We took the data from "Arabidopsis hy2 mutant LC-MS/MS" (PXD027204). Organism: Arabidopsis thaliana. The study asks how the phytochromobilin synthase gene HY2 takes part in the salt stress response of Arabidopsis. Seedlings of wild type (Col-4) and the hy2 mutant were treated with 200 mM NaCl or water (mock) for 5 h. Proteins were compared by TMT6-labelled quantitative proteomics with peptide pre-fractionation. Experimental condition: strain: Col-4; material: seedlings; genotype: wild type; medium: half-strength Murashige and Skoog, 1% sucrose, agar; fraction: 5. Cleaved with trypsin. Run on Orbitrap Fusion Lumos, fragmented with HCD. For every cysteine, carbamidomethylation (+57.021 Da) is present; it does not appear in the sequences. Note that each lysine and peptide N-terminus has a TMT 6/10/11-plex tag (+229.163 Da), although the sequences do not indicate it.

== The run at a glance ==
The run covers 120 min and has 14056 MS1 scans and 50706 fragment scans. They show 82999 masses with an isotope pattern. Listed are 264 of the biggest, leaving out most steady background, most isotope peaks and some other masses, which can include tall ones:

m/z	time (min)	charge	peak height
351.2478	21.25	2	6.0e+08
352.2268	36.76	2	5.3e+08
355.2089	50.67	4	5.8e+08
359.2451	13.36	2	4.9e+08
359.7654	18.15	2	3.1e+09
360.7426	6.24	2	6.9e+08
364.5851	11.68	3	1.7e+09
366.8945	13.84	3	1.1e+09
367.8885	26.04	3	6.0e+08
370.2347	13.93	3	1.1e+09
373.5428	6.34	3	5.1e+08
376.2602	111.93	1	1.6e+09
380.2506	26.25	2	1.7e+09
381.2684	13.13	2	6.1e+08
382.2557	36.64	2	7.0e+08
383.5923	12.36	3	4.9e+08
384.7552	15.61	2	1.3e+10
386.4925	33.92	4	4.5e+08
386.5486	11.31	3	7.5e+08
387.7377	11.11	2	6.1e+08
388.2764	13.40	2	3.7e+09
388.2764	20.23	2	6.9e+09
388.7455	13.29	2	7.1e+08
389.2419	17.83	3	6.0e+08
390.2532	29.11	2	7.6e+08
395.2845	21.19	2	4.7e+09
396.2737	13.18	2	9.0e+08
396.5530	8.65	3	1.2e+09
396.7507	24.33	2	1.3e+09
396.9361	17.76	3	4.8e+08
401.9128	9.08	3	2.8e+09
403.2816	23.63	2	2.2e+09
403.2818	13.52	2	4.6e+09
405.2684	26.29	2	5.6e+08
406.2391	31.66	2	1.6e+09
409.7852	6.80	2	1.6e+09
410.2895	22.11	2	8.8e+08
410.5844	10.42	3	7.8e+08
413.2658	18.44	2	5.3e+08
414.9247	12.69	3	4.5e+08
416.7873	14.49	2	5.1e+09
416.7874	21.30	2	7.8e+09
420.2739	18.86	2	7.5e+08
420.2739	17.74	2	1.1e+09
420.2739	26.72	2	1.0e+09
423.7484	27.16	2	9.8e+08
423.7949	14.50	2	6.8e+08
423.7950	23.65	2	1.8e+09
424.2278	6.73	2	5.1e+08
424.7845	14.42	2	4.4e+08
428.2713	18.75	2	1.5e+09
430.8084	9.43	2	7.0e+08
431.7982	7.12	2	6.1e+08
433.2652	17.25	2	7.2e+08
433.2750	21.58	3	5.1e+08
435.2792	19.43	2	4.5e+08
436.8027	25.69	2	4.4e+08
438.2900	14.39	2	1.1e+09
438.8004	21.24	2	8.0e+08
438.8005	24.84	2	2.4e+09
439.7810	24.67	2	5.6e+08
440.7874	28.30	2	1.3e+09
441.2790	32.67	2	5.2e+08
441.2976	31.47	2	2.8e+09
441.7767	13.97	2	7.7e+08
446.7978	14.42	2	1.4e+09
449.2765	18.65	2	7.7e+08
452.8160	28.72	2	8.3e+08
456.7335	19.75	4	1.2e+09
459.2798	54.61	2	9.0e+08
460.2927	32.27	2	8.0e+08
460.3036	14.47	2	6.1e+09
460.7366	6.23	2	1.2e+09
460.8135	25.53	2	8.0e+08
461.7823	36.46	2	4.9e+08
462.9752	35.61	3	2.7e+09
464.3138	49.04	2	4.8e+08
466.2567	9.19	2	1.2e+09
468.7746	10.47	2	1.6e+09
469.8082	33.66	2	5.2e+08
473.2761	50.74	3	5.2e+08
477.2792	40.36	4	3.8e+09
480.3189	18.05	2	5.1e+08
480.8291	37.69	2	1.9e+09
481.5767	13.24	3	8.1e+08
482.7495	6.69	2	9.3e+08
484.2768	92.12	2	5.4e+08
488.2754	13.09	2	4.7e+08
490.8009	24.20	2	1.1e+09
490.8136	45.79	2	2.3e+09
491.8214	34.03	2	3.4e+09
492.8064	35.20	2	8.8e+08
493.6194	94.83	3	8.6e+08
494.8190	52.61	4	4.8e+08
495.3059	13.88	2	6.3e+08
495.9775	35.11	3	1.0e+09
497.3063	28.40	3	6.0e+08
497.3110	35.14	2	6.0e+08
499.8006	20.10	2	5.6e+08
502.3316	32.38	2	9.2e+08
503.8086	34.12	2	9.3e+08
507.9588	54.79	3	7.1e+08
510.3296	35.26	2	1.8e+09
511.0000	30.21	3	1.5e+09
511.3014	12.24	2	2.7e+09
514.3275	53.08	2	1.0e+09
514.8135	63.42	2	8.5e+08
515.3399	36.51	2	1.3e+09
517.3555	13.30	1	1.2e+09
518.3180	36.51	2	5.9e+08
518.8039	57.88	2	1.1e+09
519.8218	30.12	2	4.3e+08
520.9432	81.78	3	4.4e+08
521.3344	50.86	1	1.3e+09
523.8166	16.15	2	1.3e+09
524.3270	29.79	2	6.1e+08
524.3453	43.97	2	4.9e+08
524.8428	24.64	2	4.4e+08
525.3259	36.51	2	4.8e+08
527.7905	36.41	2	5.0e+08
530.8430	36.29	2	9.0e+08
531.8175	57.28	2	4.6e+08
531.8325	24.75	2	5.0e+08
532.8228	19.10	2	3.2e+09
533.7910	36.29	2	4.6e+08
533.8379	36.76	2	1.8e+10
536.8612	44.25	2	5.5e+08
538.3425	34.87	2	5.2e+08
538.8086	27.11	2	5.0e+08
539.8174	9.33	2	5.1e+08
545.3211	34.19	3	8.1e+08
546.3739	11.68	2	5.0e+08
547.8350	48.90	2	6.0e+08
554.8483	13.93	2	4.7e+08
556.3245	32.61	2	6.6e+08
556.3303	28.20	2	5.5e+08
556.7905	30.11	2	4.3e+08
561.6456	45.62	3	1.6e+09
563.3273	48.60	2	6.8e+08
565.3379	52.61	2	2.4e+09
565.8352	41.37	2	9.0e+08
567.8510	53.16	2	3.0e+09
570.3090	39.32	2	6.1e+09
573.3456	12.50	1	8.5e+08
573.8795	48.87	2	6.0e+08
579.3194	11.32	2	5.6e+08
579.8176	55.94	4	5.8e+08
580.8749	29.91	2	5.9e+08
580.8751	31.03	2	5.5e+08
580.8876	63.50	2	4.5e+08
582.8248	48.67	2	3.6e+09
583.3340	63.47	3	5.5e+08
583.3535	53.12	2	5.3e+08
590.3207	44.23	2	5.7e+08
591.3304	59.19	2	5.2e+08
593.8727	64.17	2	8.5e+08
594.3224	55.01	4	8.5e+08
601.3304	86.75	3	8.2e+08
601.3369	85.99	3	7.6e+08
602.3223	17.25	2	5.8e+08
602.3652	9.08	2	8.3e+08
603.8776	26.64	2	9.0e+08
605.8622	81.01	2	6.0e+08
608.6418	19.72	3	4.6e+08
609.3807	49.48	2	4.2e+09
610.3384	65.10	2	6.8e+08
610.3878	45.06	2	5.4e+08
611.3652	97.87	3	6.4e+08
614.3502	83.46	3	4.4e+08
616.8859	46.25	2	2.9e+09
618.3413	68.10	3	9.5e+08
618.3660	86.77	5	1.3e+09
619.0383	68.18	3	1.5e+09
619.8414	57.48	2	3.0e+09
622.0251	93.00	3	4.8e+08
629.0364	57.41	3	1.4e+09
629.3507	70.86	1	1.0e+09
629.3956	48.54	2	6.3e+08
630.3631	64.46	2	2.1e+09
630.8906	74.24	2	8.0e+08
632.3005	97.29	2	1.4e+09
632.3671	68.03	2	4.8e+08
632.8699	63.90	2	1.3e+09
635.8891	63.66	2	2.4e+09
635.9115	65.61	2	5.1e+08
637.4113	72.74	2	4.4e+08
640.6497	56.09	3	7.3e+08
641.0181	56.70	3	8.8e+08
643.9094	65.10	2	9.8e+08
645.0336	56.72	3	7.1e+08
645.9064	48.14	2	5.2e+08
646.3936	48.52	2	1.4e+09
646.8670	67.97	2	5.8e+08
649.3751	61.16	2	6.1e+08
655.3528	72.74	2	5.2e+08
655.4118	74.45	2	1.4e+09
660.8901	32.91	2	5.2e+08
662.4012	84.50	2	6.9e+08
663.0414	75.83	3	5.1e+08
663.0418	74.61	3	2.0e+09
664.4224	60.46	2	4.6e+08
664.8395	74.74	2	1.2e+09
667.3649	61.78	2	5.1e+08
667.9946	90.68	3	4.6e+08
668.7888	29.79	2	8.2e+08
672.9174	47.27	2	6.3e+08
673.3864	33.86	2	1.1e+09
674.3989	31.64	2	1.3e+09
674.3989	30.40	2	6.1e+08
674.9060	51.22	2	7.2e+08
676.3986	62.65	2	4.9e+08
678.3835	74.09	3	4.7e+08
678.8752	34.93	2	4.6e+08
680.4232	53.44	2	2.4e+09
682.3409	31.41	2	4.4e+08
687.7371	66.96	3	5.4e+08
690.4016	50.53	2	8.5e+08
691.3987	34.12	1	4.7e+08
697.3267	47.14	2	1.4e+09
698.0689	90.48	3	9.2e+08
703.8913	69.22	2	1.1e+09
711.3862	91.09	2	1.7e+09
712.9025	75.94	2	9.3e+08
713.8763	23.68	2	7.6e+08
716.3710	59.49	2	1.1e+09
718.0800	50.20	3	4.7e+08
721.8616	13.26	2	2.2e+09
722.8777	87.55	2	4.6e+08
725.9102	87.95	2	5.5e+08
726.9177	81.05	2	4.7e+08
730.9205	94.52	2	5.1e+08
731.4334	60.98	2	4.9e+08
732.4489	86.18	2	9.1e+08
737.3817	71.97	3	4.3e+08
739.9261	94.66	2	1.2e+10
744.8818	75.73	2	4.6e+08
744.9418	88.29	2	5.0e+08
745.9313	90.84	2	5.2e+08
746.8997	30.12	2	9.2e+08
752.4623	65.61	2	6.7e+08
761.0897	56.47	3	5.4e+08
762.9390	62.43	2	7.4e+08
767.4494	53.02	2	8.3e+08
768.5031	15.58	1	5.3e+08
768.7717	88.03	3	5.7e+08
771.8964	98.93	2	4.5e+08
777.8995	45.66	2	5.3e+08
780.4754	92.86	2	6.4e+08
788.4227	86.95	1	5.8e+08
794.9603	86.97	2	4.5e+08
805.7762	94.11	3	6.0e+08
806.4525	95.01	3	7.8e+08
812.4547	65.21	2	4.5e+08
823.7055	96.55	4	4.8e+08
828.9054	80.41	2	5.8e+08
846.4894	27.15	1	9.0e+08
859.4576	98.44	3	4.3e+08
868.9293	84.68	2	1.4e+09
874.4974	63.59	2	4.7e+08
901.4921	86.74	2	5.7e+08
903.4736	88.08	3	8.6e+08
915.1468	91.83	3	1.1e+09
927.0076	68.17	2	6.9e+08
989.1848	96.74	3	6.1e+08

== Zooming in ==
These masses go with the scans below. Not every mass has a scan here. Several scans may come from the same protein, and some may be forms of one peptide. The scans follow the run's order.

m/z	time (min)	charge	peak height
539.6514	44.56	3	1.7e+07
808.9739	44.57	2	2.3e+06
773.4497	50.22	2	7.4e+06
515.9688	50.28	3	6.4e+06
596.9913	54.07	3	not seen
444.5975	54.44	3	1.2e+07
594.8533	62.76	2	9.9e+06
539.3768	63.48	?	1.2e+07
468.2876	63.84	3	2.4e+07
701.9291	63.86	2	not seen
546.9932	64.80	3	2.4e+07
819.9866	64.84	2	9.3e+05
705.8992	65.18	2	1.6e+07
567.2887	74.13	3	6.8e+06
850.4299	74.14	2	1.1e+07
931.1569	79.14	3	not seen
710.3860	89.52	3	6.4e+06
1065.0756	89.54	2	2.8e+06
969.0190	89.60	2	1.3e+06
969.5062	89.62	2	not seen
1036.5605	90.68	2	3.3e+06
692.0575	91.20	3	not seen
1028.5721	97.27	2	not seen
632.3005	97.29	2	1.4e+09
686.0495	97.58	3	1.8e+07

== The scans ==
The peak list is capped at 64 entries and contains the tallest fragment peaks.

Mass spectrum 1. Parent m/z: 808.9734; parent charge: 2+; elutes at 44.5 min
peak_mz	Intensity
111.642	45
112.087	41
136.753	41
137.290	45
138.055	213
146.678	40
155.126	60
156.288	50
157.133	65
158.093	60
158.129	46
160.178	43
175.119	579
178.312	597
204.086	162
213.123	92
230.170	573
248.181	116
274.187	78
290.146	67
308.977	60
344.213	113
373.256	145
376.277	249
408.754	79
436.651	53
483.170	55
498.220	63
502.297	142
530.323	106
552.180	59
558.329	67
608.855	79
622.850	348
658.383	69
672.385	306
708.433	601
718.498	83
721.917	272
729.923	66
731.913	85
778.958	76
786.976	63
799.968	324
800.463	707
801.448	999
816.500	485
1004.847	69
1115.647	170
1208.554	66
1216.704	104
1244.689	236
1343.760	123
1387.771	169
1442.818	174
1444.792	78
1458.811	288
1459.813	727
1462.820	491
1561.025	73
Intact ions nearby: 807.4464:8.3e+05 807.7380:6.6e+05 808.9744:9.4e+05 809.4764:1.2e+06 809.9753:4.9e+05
Labelled peaks: y1 175.119; y2 274.187; y3 373.256; y4 502.297; y7 801.448; b1 344.213; b3 816.500; b6 1115.647; b6++ 558.329; b7 1244.689; b7++ 622.850; b8 1343.760; b8++ 672.385; b9 1442.818; b9++ 721.917; y1-NH3 158.093; precursor-H2O++ 799.968; precursor-NH3++ 800.463; imm(R-NH3) 112.087; cleaved tag 230.170
Potential peptides:
1. NKDGLEEVVR (confidence 99%)

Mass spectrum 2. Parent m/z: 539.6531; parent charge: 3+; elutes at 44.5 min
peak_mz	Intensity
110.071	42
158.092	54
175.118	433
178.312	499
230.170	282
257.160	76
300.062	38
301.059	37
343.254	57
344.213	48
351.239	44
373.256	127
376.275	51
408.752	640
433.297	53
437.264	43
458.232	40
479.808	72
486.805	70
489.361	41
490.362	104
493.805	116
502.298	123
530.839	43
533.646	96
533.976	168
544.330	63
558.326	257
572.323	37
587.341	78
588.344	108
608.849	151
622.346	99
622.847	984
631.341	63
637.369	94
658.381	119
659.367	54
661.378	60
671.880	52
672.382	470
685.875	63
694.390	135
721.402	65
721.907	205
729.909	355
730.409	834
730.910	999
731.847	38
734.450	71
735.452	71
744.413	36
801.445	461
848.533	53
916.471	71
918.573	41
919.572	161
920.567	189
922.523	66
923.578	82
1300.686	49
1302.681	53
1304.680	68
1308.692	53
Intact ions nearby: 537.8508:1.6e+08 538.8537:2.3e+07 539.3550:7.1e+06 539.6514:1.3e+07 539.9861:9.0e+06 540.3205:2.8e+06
Same neutral mass as scan 1, at another charge and at about the same time. Shared peaks include scan 1's b1, b6++, b7++, b8++, y1, y3, y4 and y7.
Labelled peaks: y1 175.118; y3 373.256; y4 502.298; y5 631.341; y7 801.445; y8 916.471; y9++ 637.369; b1 344.213; b2++ 351.239; b3++ 408.752; b4++ 437.264; b5++ 493.805; b6++ 558.326; b7++ 622.847; b8++ 672.382; y1-NH3 158.092; y2-NH3 257.160; precursor-H2O+++ 533.646; precursor-NH3+++ 533.976; cleaved tag 230.170
Potential peptides:
1. NKDGLEEVVR (confidence 99%)

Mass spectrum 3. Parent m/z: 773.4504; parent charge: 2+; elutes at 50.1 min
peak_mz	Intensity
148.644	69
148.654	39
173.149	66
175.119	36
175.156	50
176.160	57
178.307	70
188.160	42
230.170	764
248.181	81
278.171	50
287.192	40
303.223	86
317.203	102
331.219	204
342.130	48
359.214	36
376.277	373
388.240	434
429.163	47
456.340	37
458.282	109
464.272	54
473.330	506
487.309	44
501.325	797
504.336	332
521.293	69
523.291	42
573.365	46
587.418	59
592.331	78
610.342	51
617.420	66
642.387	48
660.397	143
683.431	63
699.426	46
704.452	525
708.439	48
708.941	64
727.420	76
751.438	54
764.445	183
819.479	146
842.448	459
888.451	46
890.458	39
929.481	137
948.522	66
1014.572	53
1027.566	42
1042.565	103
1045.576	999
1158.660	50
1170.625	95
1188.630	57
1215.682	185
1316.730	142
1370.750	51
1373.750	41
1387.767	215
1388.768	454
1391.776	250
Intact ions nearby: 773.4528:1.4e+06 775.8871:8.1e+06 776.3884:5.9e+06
Labelled peaks: y1 376.277; y2 504.336; y3 617.420; y4 704.452; y5 819.479; y6 948.522; y7 1045.576; y7++ 523.291; y8 1158.660; y9 1215.682; b1 331.219; b2 388.240; b3 501.325; b5 727.420; b6 842.448; b7 929.481; b8 1042.565; b9 1170.625; y2-NH3 487.309; y7-H2O 1027.566; a1 303.223; a3 473.330; a5 699.426; a8 1014.572; precursor-H2O++ 764.445; internal PED 342.130; internal PEDS 429.163; cleaved tag 230.170
Potential peptides:
1. TGLPEDSIQK (confidence 99%)

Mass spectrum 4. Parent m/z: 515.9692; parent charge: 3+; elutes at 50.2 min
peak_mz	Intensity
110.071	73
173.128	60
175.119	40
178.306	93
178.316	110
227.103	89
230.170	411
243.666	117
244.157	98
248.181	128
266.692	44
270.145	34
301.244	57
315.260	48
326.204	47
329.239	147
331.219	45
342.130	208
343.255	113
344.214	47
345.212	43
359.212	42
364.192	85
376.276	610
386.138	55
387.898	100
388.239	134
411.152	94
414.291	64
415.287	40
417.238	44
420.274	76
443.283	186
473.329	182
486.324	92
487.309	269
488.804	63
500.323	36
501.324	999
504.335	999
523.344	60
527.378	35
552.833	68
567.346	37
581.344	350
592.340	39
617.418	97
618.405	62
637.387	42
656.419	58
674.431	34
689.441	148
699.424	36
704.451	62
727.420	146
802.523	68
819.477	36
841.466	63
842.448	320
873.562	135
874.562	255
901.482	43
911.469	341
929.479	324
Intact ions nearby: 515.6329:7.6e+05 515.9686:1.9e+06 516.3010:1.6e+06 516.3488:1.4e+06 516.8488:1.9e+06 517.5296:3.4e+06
The same neutral mass as scan 3, at another charge and at about the same time. The peaks in common include scan 3's b5, b6, b7, y1, y2, y3, y4 and y5.
Labelled peaks: y1 376.276; y2 504.335; y3 617.418; y4 704.451; y5 819.477; b1 331.219; b2 388.239; b3 501.324; b5 727.420; b6 842.448; b7 929.479; y2-H2O 486.324; y2-NH3 487.309; y2-NH3++ 244.157; y4-NH3++ 344.214; b7-H2O 911.469; a3 473.329; a5 699.424; a7 901.482; internal PE 227.103; internal PED 342.130; cleaved tag 230.170
Potential peptides:
1. TGLPEDSIQK (confidence 99%)

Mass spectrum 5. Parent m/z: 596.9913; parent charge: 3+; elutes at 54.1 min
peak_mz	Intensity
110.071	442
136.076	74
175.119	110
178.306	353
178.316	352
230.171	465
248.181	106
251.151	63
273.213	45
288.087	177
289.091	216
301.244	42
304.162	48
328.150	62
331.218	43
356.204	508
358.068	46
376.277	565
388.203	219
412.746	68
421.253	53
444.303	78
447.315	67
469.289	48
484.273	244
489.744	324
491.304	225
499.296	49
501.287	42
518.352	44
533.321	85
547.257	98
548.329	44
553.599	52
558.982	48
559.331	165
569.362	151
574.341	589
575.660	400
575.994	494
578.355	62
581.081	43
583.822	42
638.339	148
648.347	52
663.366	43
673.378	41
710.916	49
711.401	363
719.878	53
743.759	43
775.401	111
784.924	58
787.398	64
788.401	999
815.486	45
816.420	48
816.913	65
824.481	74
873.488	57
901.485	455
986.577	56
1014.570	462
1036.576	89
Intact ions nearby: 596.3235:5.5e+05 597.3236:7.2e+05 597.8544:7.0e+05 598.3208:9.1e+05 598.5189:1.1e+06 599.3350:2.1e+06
Labelled peaks: y1 376.277; y2 491.304; y3 638.339; y4 775.401; y4++ 388.203; y6++ 501.287; b1 331.218; b2 444.303; b3 559.331; b4 673.378; b5 788.401; b6 901.485; b7 1014.570; y3-CH4SO 574.341; y4-CH4SO 711.401; y4-CH4SO++ 356.204; y5-CH4SO 824.481; y6-CH4SO++ 469.289; a6 873.488; a7 986.577; precursor-CH4SO+++ 575.660; imm(H) 110.071; cleaved tag 230.171; precursor-CH4SO+++ isotope 575.994
Potential peptides:
1. TIDNDILHM[Oxidation]DK (confidence 99%)

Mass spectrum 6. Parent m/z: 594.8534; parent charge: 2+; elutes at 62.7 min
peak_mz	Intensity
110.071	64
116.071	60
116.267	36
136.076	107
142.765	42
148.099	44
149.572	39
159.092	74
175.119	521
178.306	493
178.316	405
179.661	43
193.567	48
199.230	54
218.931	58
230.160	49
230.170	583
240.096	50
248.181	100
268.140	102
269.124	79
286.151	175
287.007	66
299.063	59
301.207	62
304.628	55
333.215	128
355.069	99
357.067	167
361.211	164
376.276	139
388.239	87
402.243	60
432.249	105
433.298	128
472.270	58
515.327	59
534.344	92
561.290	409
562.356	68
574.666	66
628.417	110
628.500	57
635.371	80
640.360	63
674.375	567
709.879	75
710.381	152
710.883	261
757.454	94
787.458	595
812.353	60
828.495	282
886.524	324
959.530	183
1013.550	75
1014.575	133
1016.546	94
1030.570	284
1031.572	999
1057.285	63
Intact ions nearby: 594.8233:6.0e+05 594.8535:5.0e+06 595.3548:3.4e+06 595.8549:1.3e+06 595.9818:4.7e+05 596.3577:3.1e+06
Labelled peaks: y1 175.119; y3 402.243; y4 515.327; y5 628.417; y6 757.454; y7 828.495; b1 361.211; b2 432.249; b3 561.290; b4 674.375; b5 787.458; b6 886.524; b7 1014.575; y2-NH3 286.151; a1 333.215; cleaved tag 230.170
Potential peptides:
1. MAEILVQR (confidence 99%)

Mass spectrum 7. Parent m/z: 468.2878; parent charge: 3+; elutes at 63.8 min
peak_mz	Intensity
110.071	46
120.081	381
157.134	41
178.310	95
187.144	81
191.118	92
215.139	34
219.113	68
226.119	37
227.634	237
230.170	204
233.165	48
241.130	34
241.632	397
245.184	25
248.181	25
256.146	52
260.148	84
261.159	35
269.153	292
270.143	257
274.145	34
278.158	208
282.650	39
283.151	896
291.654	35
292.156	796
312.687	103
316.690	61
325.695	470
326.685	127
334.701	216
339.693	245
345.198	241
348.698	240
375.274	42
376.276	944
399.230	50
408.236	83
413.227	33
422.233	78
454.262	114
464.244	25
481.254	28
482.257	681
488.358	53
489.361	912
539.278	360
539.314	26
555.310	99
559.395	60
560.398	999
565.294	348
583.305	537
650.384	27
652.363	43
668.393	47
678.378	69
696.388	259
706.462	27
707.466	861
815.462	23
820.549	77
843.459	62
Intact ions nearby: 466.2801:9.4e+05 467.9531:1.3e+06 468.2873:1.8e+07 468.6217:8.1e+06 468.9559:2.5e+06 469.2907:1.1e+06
Labelled peaks: y1 376.276; y2 489.361; y2++ 245.184; y3 560.398; y4 707.466; y5 820.549; b1 345.198; b2 482.257; b2++ 241.632; b3 583.305; b3++ 292.156; b4 696.388; b4++ 348.698; b5 843.459; b5++ 422.233; b2-H2O 464.244; b3-H2O 565.294; b3-H2O++ 283.151; b4-H2O 678.378; b4-H2O++ 339.693; b5-H2O++ 413.227; a2 454.262; a3 555.310; a4 668.393; a5 815.462; internal TL-CO 187.144; internal FA-CO 191.118; internal TL 215.139; internal FA 219.113; internal LF-CO 233.165; internal LF 261.159; imm(H) 110.071; imm(F) 120.081; cleaved tag 230.170
Potential peptides:
1. DHTLFALK (confidence 99%)

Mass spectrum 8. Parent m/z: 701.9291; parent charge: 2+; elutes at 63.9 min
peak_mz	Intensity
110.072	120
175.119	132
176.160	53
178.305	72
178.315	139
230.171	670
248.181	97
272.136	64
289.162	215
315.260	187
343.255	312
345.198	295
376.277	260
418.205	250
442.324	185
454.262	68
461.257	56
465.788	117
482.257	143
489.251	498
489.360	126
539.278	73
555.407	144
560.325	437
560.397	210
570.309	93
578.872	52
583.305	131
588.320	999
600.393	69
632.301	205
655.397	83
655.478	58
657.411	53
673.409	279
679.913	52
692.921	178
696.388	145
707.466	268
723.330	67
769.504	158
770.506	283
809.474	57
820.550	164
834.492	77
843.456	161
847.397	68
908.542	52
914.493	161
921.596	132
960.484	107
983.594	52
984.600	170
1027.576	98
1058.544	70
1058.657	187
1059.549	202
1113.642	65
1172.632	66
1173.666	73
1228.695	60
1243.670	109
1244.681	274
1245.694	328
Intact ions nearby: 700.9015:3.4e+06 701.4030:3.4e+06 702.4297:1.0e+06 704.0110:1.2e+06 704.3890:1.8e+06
Same neutral mass as scan 7, at another charge and at about the same time. Shared peaks include scan 7's b3, b4, b5, y1, y2, y3, y4 and y5.
Labelled peaks: y1 376.277; y2 489.360; y3 560.397; y4 707.466; y5 820.550; y6 921.596; y7 1058.657; b1 345.198; b2 482.257; b3 583.305; b4 696.388; b5 843.456; b6 914.493; b7 1027.576; a2 454.262; precursor-H2O++ 692.921; imm(H) 110.072; cleaved tag 230.171
Potential peptides:
1. DHTLFALK (confidence 99%)
Apparently also in the isolation window: IVIVDVDENR/2 at m/z 700.90, with y1 175.119; y2 289.162; y3 418.205; b2 442.324; b3 555.407; y5 632.301; b5 769.504; b7 983.594; y9 1058.544

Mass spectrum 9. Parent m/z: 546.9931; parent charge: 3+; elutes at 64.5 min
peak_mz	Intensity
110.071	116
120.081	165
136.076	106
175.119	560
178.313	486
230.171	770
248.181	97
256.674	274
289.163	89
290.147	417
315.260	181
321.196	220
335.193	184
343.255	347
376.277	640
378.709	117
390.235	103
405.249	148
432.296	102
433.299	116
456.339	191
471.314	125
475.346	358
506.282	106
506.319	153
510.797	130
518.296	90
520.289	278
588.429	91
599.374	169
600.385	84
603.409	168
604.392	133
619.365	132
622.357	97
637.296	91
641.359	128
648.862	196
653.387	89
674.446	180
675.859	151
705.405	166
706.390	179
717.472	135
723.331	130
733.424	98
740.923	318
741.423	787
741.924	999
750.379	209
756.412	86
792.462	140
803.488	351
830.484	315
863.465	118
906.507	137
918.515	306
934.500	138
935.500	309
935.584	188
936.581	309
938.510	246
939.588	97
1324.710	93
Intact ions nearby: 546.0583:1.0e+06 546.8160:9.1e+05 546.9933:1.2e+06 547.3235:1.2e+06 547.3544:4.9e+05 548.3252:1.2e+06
Labelled peaks: y1 376.277; y2 475.346; y3 604.392; y5 830.484; y8++ 648.862; b1 343.255; b2 506.319; b3 653.387; b4++ 405.249; b6++ 518.296; b4-NH3 792.462; a1 315.260; imm(F) 120.081; imm(Y) 136.076; cleaved tag 230.171
Potential peptides:
1. IYFRPEEVK (confidence 99%)
Apparently also in the isolation window: LLFAEDR/2 at m/z 546.82, with y1 175.119; y2 290.147; b2 456.339; b3 603.409; y5 637.296; b4 674.446; y6 750.379; b5 803.488; b6 918.515

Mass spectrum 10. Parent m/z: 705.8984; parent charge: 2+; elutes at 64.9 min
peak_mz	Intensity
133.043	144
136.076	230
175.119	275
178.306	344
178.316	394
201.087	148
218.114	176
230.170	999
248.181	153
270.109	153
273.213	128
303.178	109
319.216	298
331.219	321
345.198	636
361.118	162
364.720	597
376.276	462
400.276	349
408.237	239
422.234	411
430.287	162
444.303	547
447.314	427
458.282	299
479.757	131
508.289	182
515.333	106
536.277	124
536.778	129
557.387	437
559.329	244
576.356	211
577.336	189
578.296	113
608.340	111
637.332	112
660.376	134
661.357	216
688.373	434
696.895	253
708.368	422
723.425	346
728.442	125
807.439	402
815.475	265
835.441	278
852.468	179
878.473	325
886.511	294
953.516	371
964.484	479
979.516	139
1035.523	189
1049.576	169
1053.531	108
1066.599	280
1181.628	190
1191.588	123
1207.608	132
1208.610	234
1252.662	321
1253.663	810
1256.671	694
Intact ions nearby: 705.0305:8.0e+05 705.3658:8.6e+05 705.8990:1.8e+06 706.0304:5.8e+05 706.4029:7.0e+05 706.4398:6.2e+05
Labelled peaks: y1 376.276; y2 447.314; y3 576.356; y4 723.425; y5 852.468; y6 953.516; y7 1066.599; b1 345.198; b2 458.282; b3 559.329; b4 688.373; b5 835.441; b6 964.484; b7 1035.523; y7-NH3 1049.576; a2 430.287; a4 660.376; precursor-H2O++ 696.895; cleaved tag 230.170
Potential peptides:
1. DLTEFEAK (confidence 99%)

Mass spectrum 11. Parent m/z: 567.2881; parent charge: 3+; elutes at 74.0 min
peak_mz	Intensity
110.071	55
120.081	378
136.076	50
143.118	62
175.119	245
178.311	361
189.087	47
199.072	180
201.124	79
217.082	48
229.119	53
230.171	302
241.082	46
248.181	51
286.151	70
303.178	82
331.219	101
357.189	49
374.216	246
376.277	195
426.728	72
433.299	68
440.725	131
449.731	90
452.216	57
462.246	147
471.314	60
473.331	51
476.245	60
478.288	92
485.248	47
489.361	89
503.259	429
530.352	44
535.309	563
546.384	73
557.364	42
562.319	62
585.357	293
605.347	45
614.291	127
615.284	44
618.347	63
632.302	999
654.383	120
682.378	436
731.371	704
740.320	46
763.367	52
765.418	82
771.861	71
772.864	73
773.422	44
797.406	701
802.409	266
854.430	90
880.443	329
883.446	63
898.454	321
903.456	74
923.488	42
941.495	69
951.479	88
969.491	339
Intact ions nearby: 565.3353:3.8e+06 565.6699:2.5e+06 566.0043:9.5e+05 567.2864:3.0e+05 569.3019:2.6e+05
Labelled peaks: y1 175.119; y2 303.178; y3 374.216; y4 503.259; y5 632.302; y6 731.371; y7 802.409; y8 903.456; b1 331.219; b2 478.288; b3 535.309; b4 682.378; b5 797.406; b6 898.454; b7 969.491; y2-NH3 286.151; y3-NH3 357.189; y4-H2O 485.248; y5-H2O 614.291; b6-H2O 880.443; b7-H2O 951.479; a4 654.383; a7 941.495; internal DT-CO 189.087; internal DT-H2O 199.072; internal VE-CO 201.124; internal DT 217.082; internal VE 229.119; imm(F) 120.081; cleaved tag 230.171
Potential peptides:
1. TFGFDTAVEEAQR (confidence 99%)

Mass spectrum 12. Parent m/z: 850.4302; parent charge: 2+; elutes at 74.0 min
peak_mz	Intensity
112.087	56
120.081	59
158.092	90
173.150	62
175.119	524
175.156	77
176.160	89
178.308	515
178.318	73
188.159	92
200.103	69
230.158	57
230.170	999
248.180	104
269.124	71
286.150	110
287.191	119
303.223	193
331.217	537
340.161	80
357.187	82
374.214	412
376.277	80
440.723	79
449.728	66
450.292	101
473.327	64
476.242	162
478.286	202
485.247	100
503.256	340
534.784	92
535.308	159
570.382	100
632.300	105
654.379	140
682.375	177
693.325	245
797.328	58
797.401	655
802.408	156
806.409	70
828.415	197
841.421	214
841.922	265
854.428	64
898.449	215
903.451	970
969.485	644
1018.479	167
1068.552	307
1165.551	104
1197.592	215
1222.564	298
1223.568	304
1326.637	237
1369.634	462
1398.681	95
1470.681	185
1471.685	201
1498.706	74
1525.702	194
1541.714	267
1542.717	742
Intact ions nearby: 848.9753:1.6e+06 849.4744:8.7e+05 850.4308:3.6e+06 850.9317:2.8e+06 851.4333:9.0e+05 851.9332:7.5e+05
The same neutral mass as scan 11, at another charge and at about the same time. Recurring here: that scan's b6, b7, y1, y3, y4, y5, y7 and y8.
Labelled peaks: y1 175.119; y3 374.214; y4 503.256; y5 632.300; y7 802.408; y8 903.451; y9 1018.479; y10 1165.551; y11 1222.564; y12 1369.634; b1 331.217; b2 478.286; b3 535.308; b4 682.375; b5 797.401; b6 898.449; b7 969.485; b8 1068.552; b9 1197.592; b10 1326.637; y1-NH3 158.092; y2-NH3 286.150; y3-NH3 357.187; y4-H2O 485.247; a1 303.223; a2 450.292; a4 654.379; precursor-H2O++ 841.421; internal AQ 200.103; imm(R-NH3) 112.087; imm(F) 120.081; cleaved tag 230.170; precursor-H2O++ isotope 841.922; y11 isotope 1223.568
Potential peptides:
1. TFGFDTAVEEAQR (confidence 99%)

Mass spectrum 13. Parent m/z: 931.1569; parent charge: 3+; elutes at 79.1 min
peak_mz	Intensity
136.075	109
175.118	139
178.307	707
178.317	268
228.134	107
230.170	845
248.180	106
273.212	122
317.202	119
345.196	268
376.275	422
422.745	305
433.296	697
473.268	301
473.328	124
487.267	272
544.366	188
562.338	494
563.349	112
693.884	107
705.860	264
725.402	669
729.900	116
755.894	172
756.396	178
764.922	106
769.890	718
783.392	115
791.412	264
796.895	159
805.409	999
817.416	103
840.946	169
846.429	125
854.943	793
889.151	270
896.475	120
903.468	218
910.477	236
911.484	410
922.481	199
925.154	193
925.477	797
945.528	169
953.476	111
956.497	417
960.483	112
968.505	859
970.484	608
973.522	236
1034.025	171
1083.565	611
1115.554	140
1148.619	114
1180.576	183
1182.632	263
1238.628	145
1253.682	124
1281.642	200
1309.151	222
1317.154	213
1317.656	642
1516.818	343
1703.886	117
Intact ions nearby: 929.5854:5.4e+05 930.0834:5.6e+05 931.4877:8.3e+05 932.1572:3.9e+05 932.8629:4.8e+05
Labelled peaks: y1 376.275; y2 433.296; y3 562.338; y4 725.402; y6 970.484; y7 1083.565; y8 1182.632; y9 1253.682; y11++ 755.894; b1 317.202; b7++ 422.745; b8 973.522; b8++ 487.267; b12++ 705.860; b13++ 769.890; b14++ 805.409; b15++ 854.943; b16++ 911.484; b17++ 968.505; b18++ 1034.025; b19++ 1115.554; b8-NH3 956.497; b14-NH3++ 796.895; b15-NH3++ 846.429; a8 945.528; precursor-H2O+++ 925.154; precursor-NH3+++ 925.477; internal LN 228.134; imm(Y) 136.075; cleaved tag 230.170; y11++ isotope 756.396
Potential peptides:
1. SGSGGLREPPNEQAVLNMYEGK (confidence 99%)

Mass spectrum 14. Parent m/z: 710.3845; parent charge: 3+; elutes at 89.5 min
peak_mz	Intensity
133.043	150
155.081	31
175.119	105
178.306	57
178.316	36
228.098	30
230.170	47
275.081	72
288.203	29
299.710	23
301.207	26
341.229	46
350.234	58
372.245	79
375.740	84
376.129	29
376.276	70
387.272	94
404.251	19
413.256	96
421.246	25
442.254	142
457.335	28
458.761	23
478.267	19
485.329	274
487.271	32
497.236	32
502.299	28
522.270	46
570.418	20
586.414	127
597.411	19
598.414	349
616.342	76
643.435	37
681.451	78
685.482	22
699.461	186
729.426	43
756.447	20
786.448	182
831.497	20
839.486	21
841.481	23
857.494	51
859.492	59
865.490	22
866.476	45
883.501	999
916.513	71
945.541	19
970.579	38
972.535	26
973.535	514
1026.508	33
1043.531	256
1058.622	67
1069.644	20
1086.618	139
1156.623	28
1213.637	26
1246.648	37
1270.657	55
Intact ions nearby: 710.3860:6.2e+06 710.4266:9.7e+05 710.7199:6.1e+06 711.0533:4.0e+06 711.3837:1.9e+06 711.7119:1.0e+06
Labelled peaks: y1 175.119; y2 288.203; y3 387.272; y4 502.299; y5 616.342; y6 729.426; y7 786.448; y8 883.501; y8++ 442.254; y9 1043.531; y9++ 522.270; y10 1156.623; y11 1213.637; y12 1270.657; b1 301.207; b2 372.245; b3 485.329; b4 598.414; b5 699.461; b6 859.492; b7 916.513; b8 973.535; b9 1086.618; b10 1246.648; y8-H2O 865.490; y8-NH3 866.476; y9-NH3 1026.508; b5-H2O 681.451; b6-H2O 841.481; a3 457.335; a4 570.418; a6 831.497; a8 945.541; a9 1058.622; internal PG 155.081; internal CGG 275.081; internal TCGG 376.129; internal PGLND 497.236; imm(C(cam)) 133.043; cleaved tag 230.170
Potential peptides:
1. AAIITCGGLCPGLNDVIR (confidence 99%)

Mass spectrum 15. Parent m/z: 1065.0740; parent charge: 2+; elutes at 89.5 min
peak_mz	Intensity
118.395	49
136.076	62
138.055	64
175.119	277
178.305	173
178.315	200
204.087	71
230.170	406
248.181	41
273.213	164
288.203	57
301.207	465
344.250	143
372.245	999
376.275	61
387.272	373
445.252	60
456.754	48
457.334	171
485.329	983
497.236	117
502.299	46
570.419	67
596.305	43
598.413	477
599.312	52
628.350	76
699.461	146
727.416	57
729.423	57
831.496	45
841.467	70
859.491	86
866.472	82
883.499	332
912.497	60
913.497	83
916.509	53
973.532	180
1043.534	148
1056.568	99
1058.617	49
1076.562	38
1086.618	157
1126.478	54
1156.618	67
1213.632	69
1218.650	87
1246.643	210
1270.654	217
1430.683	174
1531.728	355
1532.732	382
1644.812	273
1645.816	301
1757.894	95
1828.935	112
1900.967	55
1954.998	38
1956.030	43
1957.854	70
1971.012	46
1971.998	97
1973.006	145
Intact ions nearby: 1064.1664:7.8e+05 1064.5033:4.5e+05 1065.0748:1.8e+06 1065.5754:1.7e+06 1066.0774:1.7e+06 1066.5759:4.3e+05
The same neutral mass as scan 14, in a different charge state and at about the same time. The peaks in common include scan 14's y3, y4, y6, y8, y9, y10, y11 and y12.
Labelled peaks: y1 175.119; y2 288.203; y3 387.272; y4 502.299; y6 729.423; y8 883.499; y9 1043.534; y10 1156.618; y11 1213.632; y12 1270.654; y13 1430.683; y14 1531.728; y15 1644.812; y16 1757.894; y17 1828.935; b1 301.207; b2 372.245; b3 485.329; b4 598.413; b5 699.461; b6 859.491; b7 916.509; b8 973.532; b9 1086.618; b10 1246.643; y5-NH3 599.312; y8-NH3 866.472; a1 273.213; a2 344.250; a3 457.334; a4 570.419; a6 831.496; a9 1058.617; a10 1218.650; precursor-NH3++ 1056.568; internal PGLND 497.236; internal PGLNDV 596.305; cleaved tag 230.170; y14 isotope 1532.732; y15 isotope 1645.816
Potential peptides:
1. AAIITCGGLCPGLNDVIR (confidence 99%)

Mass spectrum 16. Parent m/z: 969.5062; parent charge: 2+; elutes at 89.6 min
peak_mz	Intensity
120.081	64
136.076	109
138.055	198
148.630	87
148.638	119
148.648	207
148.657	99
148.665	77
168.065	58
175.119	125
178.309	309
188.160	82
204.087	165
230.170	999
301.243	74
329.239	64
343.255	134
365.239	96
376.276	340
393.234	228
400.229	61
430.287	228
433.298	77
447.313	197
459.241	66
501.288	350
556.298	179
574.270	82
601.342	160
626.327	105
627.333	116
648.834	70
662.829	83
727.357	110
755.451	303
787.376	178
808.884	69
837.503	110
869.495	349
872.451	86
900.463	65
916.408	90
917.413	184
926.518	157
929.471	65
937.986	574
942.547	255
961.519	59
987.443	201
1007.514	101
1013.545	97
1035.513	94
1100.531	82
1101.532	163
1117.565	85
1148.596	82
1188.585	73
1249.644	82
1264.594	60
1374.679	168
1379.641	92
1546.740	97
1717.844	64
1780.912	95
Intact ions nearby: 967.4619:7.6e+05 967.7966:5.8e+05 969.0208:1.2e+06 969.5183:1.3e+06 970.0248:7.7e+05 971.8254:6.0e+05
Labelled peaks: y1 376.276; y2 447.313; y5 837.503; b1 393.234; b2 556.298; b3 627.333; b5 916.408; b6 987.443; b7 1100.531; y2-NH3 430.287; a1 365.239; imm(Y) 136.076; cleaved tag 230.170; b5 isotope 917.413; b7 isotope 1101.532
Potential peptides:
1. YYACEALYNIAK with an M+1 precursor (confidence 35%)
2. YYACEALYN[Deamidated]IAK (confidence 15%)

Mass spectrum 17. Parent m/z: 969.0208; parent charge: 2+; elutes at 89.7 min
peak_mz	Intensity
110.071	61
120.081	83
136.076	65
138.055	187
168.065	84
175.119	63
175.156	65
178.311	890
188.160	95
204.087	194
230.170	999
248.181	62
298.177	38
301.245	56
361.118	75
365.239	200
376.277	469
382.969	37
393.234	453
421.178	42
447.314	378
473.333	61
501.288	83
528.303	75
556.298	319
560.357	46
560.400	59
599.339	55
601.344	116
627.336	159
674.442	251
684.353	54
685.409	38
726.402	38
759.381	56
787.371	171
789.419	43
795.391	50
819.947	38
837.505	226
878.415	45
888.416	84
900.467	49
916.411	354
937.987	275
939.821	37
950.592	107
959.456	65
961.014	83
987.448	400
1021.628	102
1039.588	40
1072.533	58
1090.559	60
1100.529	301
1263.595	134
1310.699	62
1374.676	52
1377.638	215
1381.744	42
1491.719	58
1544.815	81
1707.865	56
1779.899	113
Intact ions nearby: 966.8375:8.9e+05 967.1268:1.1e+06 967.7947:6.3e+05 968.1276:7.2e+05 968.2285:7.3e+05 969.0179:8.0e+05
Labelled peaks: y1 376.277; y2 447.314; y3 560.400; y4 674.442; y5 837.505; y6 950.592; y7 1021.628; y9 1310.699; y10 1381.744; y11 1544.815; b1 393.234; b2 556.298; b3 627.336; b4 787.371; b5 916.411; b6 987.448; b7 1100.529; b8 1263.595; b9 1377.638; a1 365.239; a2 528.303; a3 599.339; a5 888.416; a6 959.456; a7 1072.533; internal ACE 361.118; imm(Y) 136.076; cleaved tag 230.170
Potential peptides:
1. YYACEALYNIAK (confidence 99%)

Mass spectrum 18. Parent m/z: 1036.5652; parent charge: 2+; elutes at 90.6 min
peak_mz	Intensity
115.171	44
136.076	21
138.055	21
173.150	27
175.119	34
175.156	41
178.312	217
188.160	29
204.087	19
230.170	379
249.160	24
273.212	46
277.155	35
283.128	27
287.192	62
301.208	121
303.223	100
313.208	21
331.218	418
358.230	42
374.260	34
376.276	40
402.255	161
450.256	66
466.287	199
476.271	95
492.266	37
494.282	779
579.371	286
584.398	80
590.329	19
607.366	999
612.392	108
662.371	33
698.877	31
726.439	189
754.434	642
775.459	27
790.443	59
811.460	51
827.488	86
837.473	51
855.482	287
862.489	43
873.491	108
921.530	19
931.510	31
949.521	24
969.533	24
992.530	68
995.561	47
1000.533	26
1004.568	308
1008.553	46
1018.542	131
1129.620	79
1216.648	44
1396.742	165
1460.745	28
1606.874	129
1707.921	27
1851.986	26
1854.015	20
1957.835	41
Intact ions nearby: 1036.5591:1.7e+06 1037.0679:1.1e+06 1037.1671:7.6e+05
Labelled peaks: y1 175.119; y6 590.329; y8 790.443; y11 1129.620; y12 1216.648; y14 1460.745; b1 301.208; b2 402.255; b4 612.392; y14-CH4SO 1396.742; y16-CH4SO 1606.874; y17-CH4SO 1707.921; a1 273.212; a2 374.260; a4 584.398; precursor-CH4SO++ 1004.568; cleaved tag 230.170
Potential peptides:
1. ATPLPM[Oxidation]SPLESLASSAVR (confidence 90%)

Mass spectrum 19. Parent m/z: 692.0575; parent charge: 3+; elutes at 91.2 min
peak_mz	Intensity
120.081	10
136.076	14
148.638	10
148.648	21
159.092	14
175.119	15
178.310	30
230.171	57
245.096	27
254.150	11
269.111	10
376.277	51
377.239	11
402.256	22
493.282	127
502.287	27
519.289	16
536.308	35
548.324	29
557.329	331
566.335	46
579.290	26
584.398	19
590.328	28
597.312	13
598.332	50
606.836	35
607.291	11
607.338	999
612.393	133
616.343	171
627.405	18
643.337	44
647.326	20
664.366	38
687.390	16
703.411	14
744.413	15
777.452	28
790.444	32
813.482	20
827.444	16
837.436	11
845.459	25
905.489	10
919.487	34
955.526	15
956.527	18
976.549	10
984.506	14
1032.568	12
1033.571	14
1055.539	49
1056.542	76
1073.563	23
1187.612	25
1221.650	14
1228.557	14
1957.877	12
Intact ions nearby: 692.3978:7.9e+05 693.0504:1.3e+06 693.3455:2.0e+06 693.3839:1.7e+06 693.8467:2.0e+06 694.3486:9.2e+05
Labelled peaks: y1 175.119; y5 519.289; y6 590.328; y7 703.411; y8 790.444; y9 919.487; y10 1032.568; b2 402.256; b4 612.393; a4 584.398; cleaved tag 230.171; y10 isotope 1033.571
Potential peptides:
1. ATPLPM[Oxidation]SPLESLASSAVR with an M+2 precursor (confidence 85%)

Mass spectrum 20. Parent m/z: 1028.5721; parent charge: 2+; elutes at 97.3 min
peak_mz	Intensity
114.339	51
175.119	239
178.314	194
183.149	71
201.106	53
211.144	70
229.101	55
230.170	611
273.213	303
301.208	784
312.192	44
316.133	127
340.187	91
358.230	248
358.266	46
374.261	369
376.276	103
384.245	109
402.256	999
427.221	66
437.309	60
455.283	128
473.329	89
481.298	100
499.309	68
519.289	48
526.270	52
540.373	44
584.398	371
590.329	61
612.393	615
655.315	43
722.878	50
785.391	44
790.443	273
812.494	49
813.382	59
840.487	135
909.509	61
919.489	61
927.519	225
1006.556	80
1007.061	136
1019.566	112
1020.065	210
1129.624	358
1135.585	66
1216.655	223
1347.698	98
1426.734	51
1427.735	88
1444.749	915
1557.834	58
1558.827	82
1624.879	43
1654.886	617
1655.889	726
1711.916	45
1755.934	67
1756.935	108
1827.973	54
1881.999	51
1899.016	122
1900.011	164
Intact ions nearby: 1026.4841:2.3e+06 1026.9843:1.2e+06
Against scan 18, this peptide measures about 15.99 Da lighter. Recurring here: that scan's b1, b2, b4, y1, y6, y8, y11 and y12. Shifted by that mass: that scan's y14 to 1444.749.
Labelled peaks: y1 175.119; y5 519.289; y6 590.329; y8 790.443; y9 919.489; y11 1129.624; y12 1216.655; y13 1347.698; y14 1444.749; y14++ 722.878; y15 1557.834; y16 1654.886; y17 1755.934; b1 301.208; b2 402.256; b3 499.309; b4 612.393; b6 840.487; b7 927.519; b14 1624.879; b15 1711.916; y14-H2O 1426.734; y14-NH3 1427.735; b2-H2O 384.245; b3-H2O 481.298; b7-H2O 909.509; b8-H2O 1006.556; a1 273.213; a2 374.261; a4 584.398; a6 812.494; precursor-H2O++ 1019.566; precursor-NH3++ 1020.065; internal PL-CO 183.149; internal PM-CO 201.106; internal PL 211.144; internal PM 229.101; internal TPL 312.192; internal PMS 316.133; internal PLE 340.187; internal SPLE 427.221; internal PLPMS 526.270; internal PMSPLE 655.315; cleaved tag 230.170; y15 isotope 1558.827; y16 isotope 1655.889; y17 isotope 1756.935
Potential peptides:
1. ATPLPMSPLESLASSAVR (confidence 99%)

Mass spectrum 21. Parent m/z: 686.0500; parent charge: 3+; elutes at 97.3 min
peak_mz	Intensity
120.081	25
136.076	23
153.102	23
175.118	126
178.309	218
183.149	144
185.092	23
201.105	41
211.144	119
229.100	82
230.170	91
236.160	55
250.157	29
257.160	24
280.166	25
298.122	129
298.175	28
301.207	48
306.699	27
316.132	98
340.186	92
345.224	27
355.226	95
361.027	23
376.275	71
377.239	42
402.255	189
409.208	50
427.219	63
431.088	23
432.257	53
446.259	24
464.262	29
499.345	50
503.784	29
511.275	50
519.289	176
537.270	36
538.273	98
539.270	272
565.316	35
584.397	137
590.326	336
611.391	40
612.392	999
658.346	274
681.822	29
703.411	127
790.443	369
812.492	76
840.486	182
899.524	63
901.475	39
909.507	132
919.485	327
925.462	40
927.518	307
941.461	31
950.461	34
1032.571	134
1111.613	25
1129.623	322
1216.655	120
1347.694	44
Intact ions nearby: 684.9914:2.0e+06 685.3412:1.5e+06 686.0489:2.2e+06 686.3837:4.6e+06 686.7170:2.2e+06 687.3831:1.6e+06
Same neutral mass as scan 20, at another charge and at about the same time. The peaks in common include scan 20's y1, y5, y6, y8, y9, y11, y12 and y13.
Labelled peaks: y1 175.118; y3 345.224; y4 432.257; y5 519.289; y6 590.326; y7 703.411; y8 790.443; y9 919.485; y10 1032.571; y11 1129.623; y11++ 565.316; y12 1216.655; y13 1347.694; b1 301.207; b2 402.255; b4 612.392; b6 840.486; b7 927.518; y2-NH3 257.160; y9-H2O 901.475; y11-H2O 1111.613; b7-H2O 909.507; a4 584.397; a6 812.492; a7 899.524; internal PL-CO 183.149; internal SP 185.092; internal PM-CO 201.105; internal PL 211.144; internal PM 229.100; internal SPL-H2O 280.166; internal PMS-H2O 298.122; internal SPL 298.175; internal PMS 316.132; internal PLE 340.186; internal SPLE 427.219; cleaved tag 230.170
Potential peptides:
1. ATPLPMSPLESLASSAVR (confidence 99%)

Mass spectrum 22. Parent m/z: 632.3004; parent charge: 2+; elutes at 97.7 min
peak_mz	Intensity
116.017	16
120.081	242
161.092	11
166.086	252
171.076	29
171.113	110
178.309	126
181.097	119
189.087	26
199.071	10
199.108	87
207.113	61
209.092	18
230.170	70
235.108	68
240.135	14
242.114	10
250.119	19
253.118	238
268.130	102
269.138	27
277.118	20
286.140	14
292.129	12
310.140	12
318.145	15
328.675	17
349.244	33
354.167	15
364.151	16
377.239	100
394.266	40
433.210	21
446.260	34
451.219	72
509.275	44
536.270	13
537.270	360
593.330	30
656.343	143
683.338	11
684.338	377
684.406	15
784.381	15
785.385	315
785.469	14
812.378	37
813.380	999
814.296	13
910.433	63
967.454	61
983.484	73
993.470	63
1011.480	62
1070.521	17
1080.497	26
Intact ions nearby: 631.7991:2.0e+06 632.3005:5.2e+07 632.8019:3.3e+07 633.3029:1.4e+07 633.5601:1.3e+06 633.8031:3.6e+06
Labelled peaks: -
Potential peptides: unassigned

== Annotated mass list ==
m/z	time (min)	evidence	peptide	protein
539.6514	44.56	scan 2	NKDGLEEVVR	PFD2
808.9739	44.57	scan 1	NKDGLEEVVR	PFD2
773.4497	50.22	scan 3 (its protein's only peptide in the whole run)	TGLPEDSIQK	LARP6B (rests on one peptide)
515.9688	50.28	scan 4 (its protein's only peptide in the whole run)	TGLPEDSIQK	LARP6B (rests on one peptide)
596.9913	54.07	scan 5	TIDNDILHM[Oxidation]DK	PFK5
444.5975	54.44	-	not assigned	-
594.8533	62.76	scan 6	MAEILVQR	VAC14
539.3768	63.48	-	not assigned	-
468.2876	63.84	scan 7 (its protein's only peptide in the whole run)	DHTLFALK	Ribosomal protein L27-like (Q9LXF9) (rests on one peptide)
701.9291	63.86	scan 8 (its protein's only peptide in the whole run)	DHTLFALK	Ribosomal protein L27-like (Q9LXF9) (rests on one peptide)
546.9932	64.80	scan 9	IYFRPEEVK	PFK5
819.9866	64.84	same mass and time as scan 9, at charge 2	IYFRPEEVK	PFK5
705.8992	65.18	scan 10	DLTEFEAK	PFD2
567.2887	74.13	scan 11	TFGFDTAVEEAQR	PFK5
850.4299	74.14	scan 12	TFGFDTAVEEAQR	PFK5
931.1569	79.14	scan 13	SGSGGLREPPNEQAVLNMYEGK	PFD2
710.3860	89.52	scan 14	AAIITCGGLCPGLNDVIR	PFK5
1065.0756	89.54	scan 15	AAIITCGGLCPGLNDVIR	PFK5
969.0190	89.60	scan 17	YYACEALYNIAK	VAC14
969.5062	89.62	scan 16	YYACEALYNIAK with an M+1 precursor (only a guess)	VAC14, if the peptide is right
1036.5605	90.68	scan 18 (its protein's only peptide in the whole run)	ATPLPM[Oxidation]SPLESLASSAVR	MAH20.13 (rests on one peptide)
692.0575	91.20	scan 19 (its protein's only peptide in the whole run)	ATPLPM[Oxidation]SPLESLASSAVR with an M+2 precursor	MAH20.13 (rests on one peptide)
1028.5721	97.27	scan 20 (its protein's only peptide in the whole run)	ATPLPMSPLESLASSAVR	MAH20.13 (rests on one peptide)
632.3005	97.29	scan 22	not assigned	-
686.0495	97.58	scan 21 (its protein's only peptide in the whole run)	ATPLPMSPLESLASSAVR	MAH20.13 (rests on one peptide)

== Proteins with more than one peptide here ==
- Scans 1, 2, 10 and 13: 3 peptides of Prefoldin subunit 2 (PFD2, Q9LJ98). These scans cover residues 5-26, 86-95 and 107-114 of its 148 residues.
- Scans 5, 9, 11, 12, 14 and 15: 4 peptides of ATP-dependent 6-phosphofructokinase 5, chloroplastic (PFK5, Q8VYN6). These scans cover residues 173-199 and 307-330 of its 537 residues.
- Scans 6 and 17: 2 peptides of Protein VAC14 homolog (VAC14, Q9ZU97). These scans cover residues 109-120 and 256-263 of its 743 residues. Scan 16 may belong here too.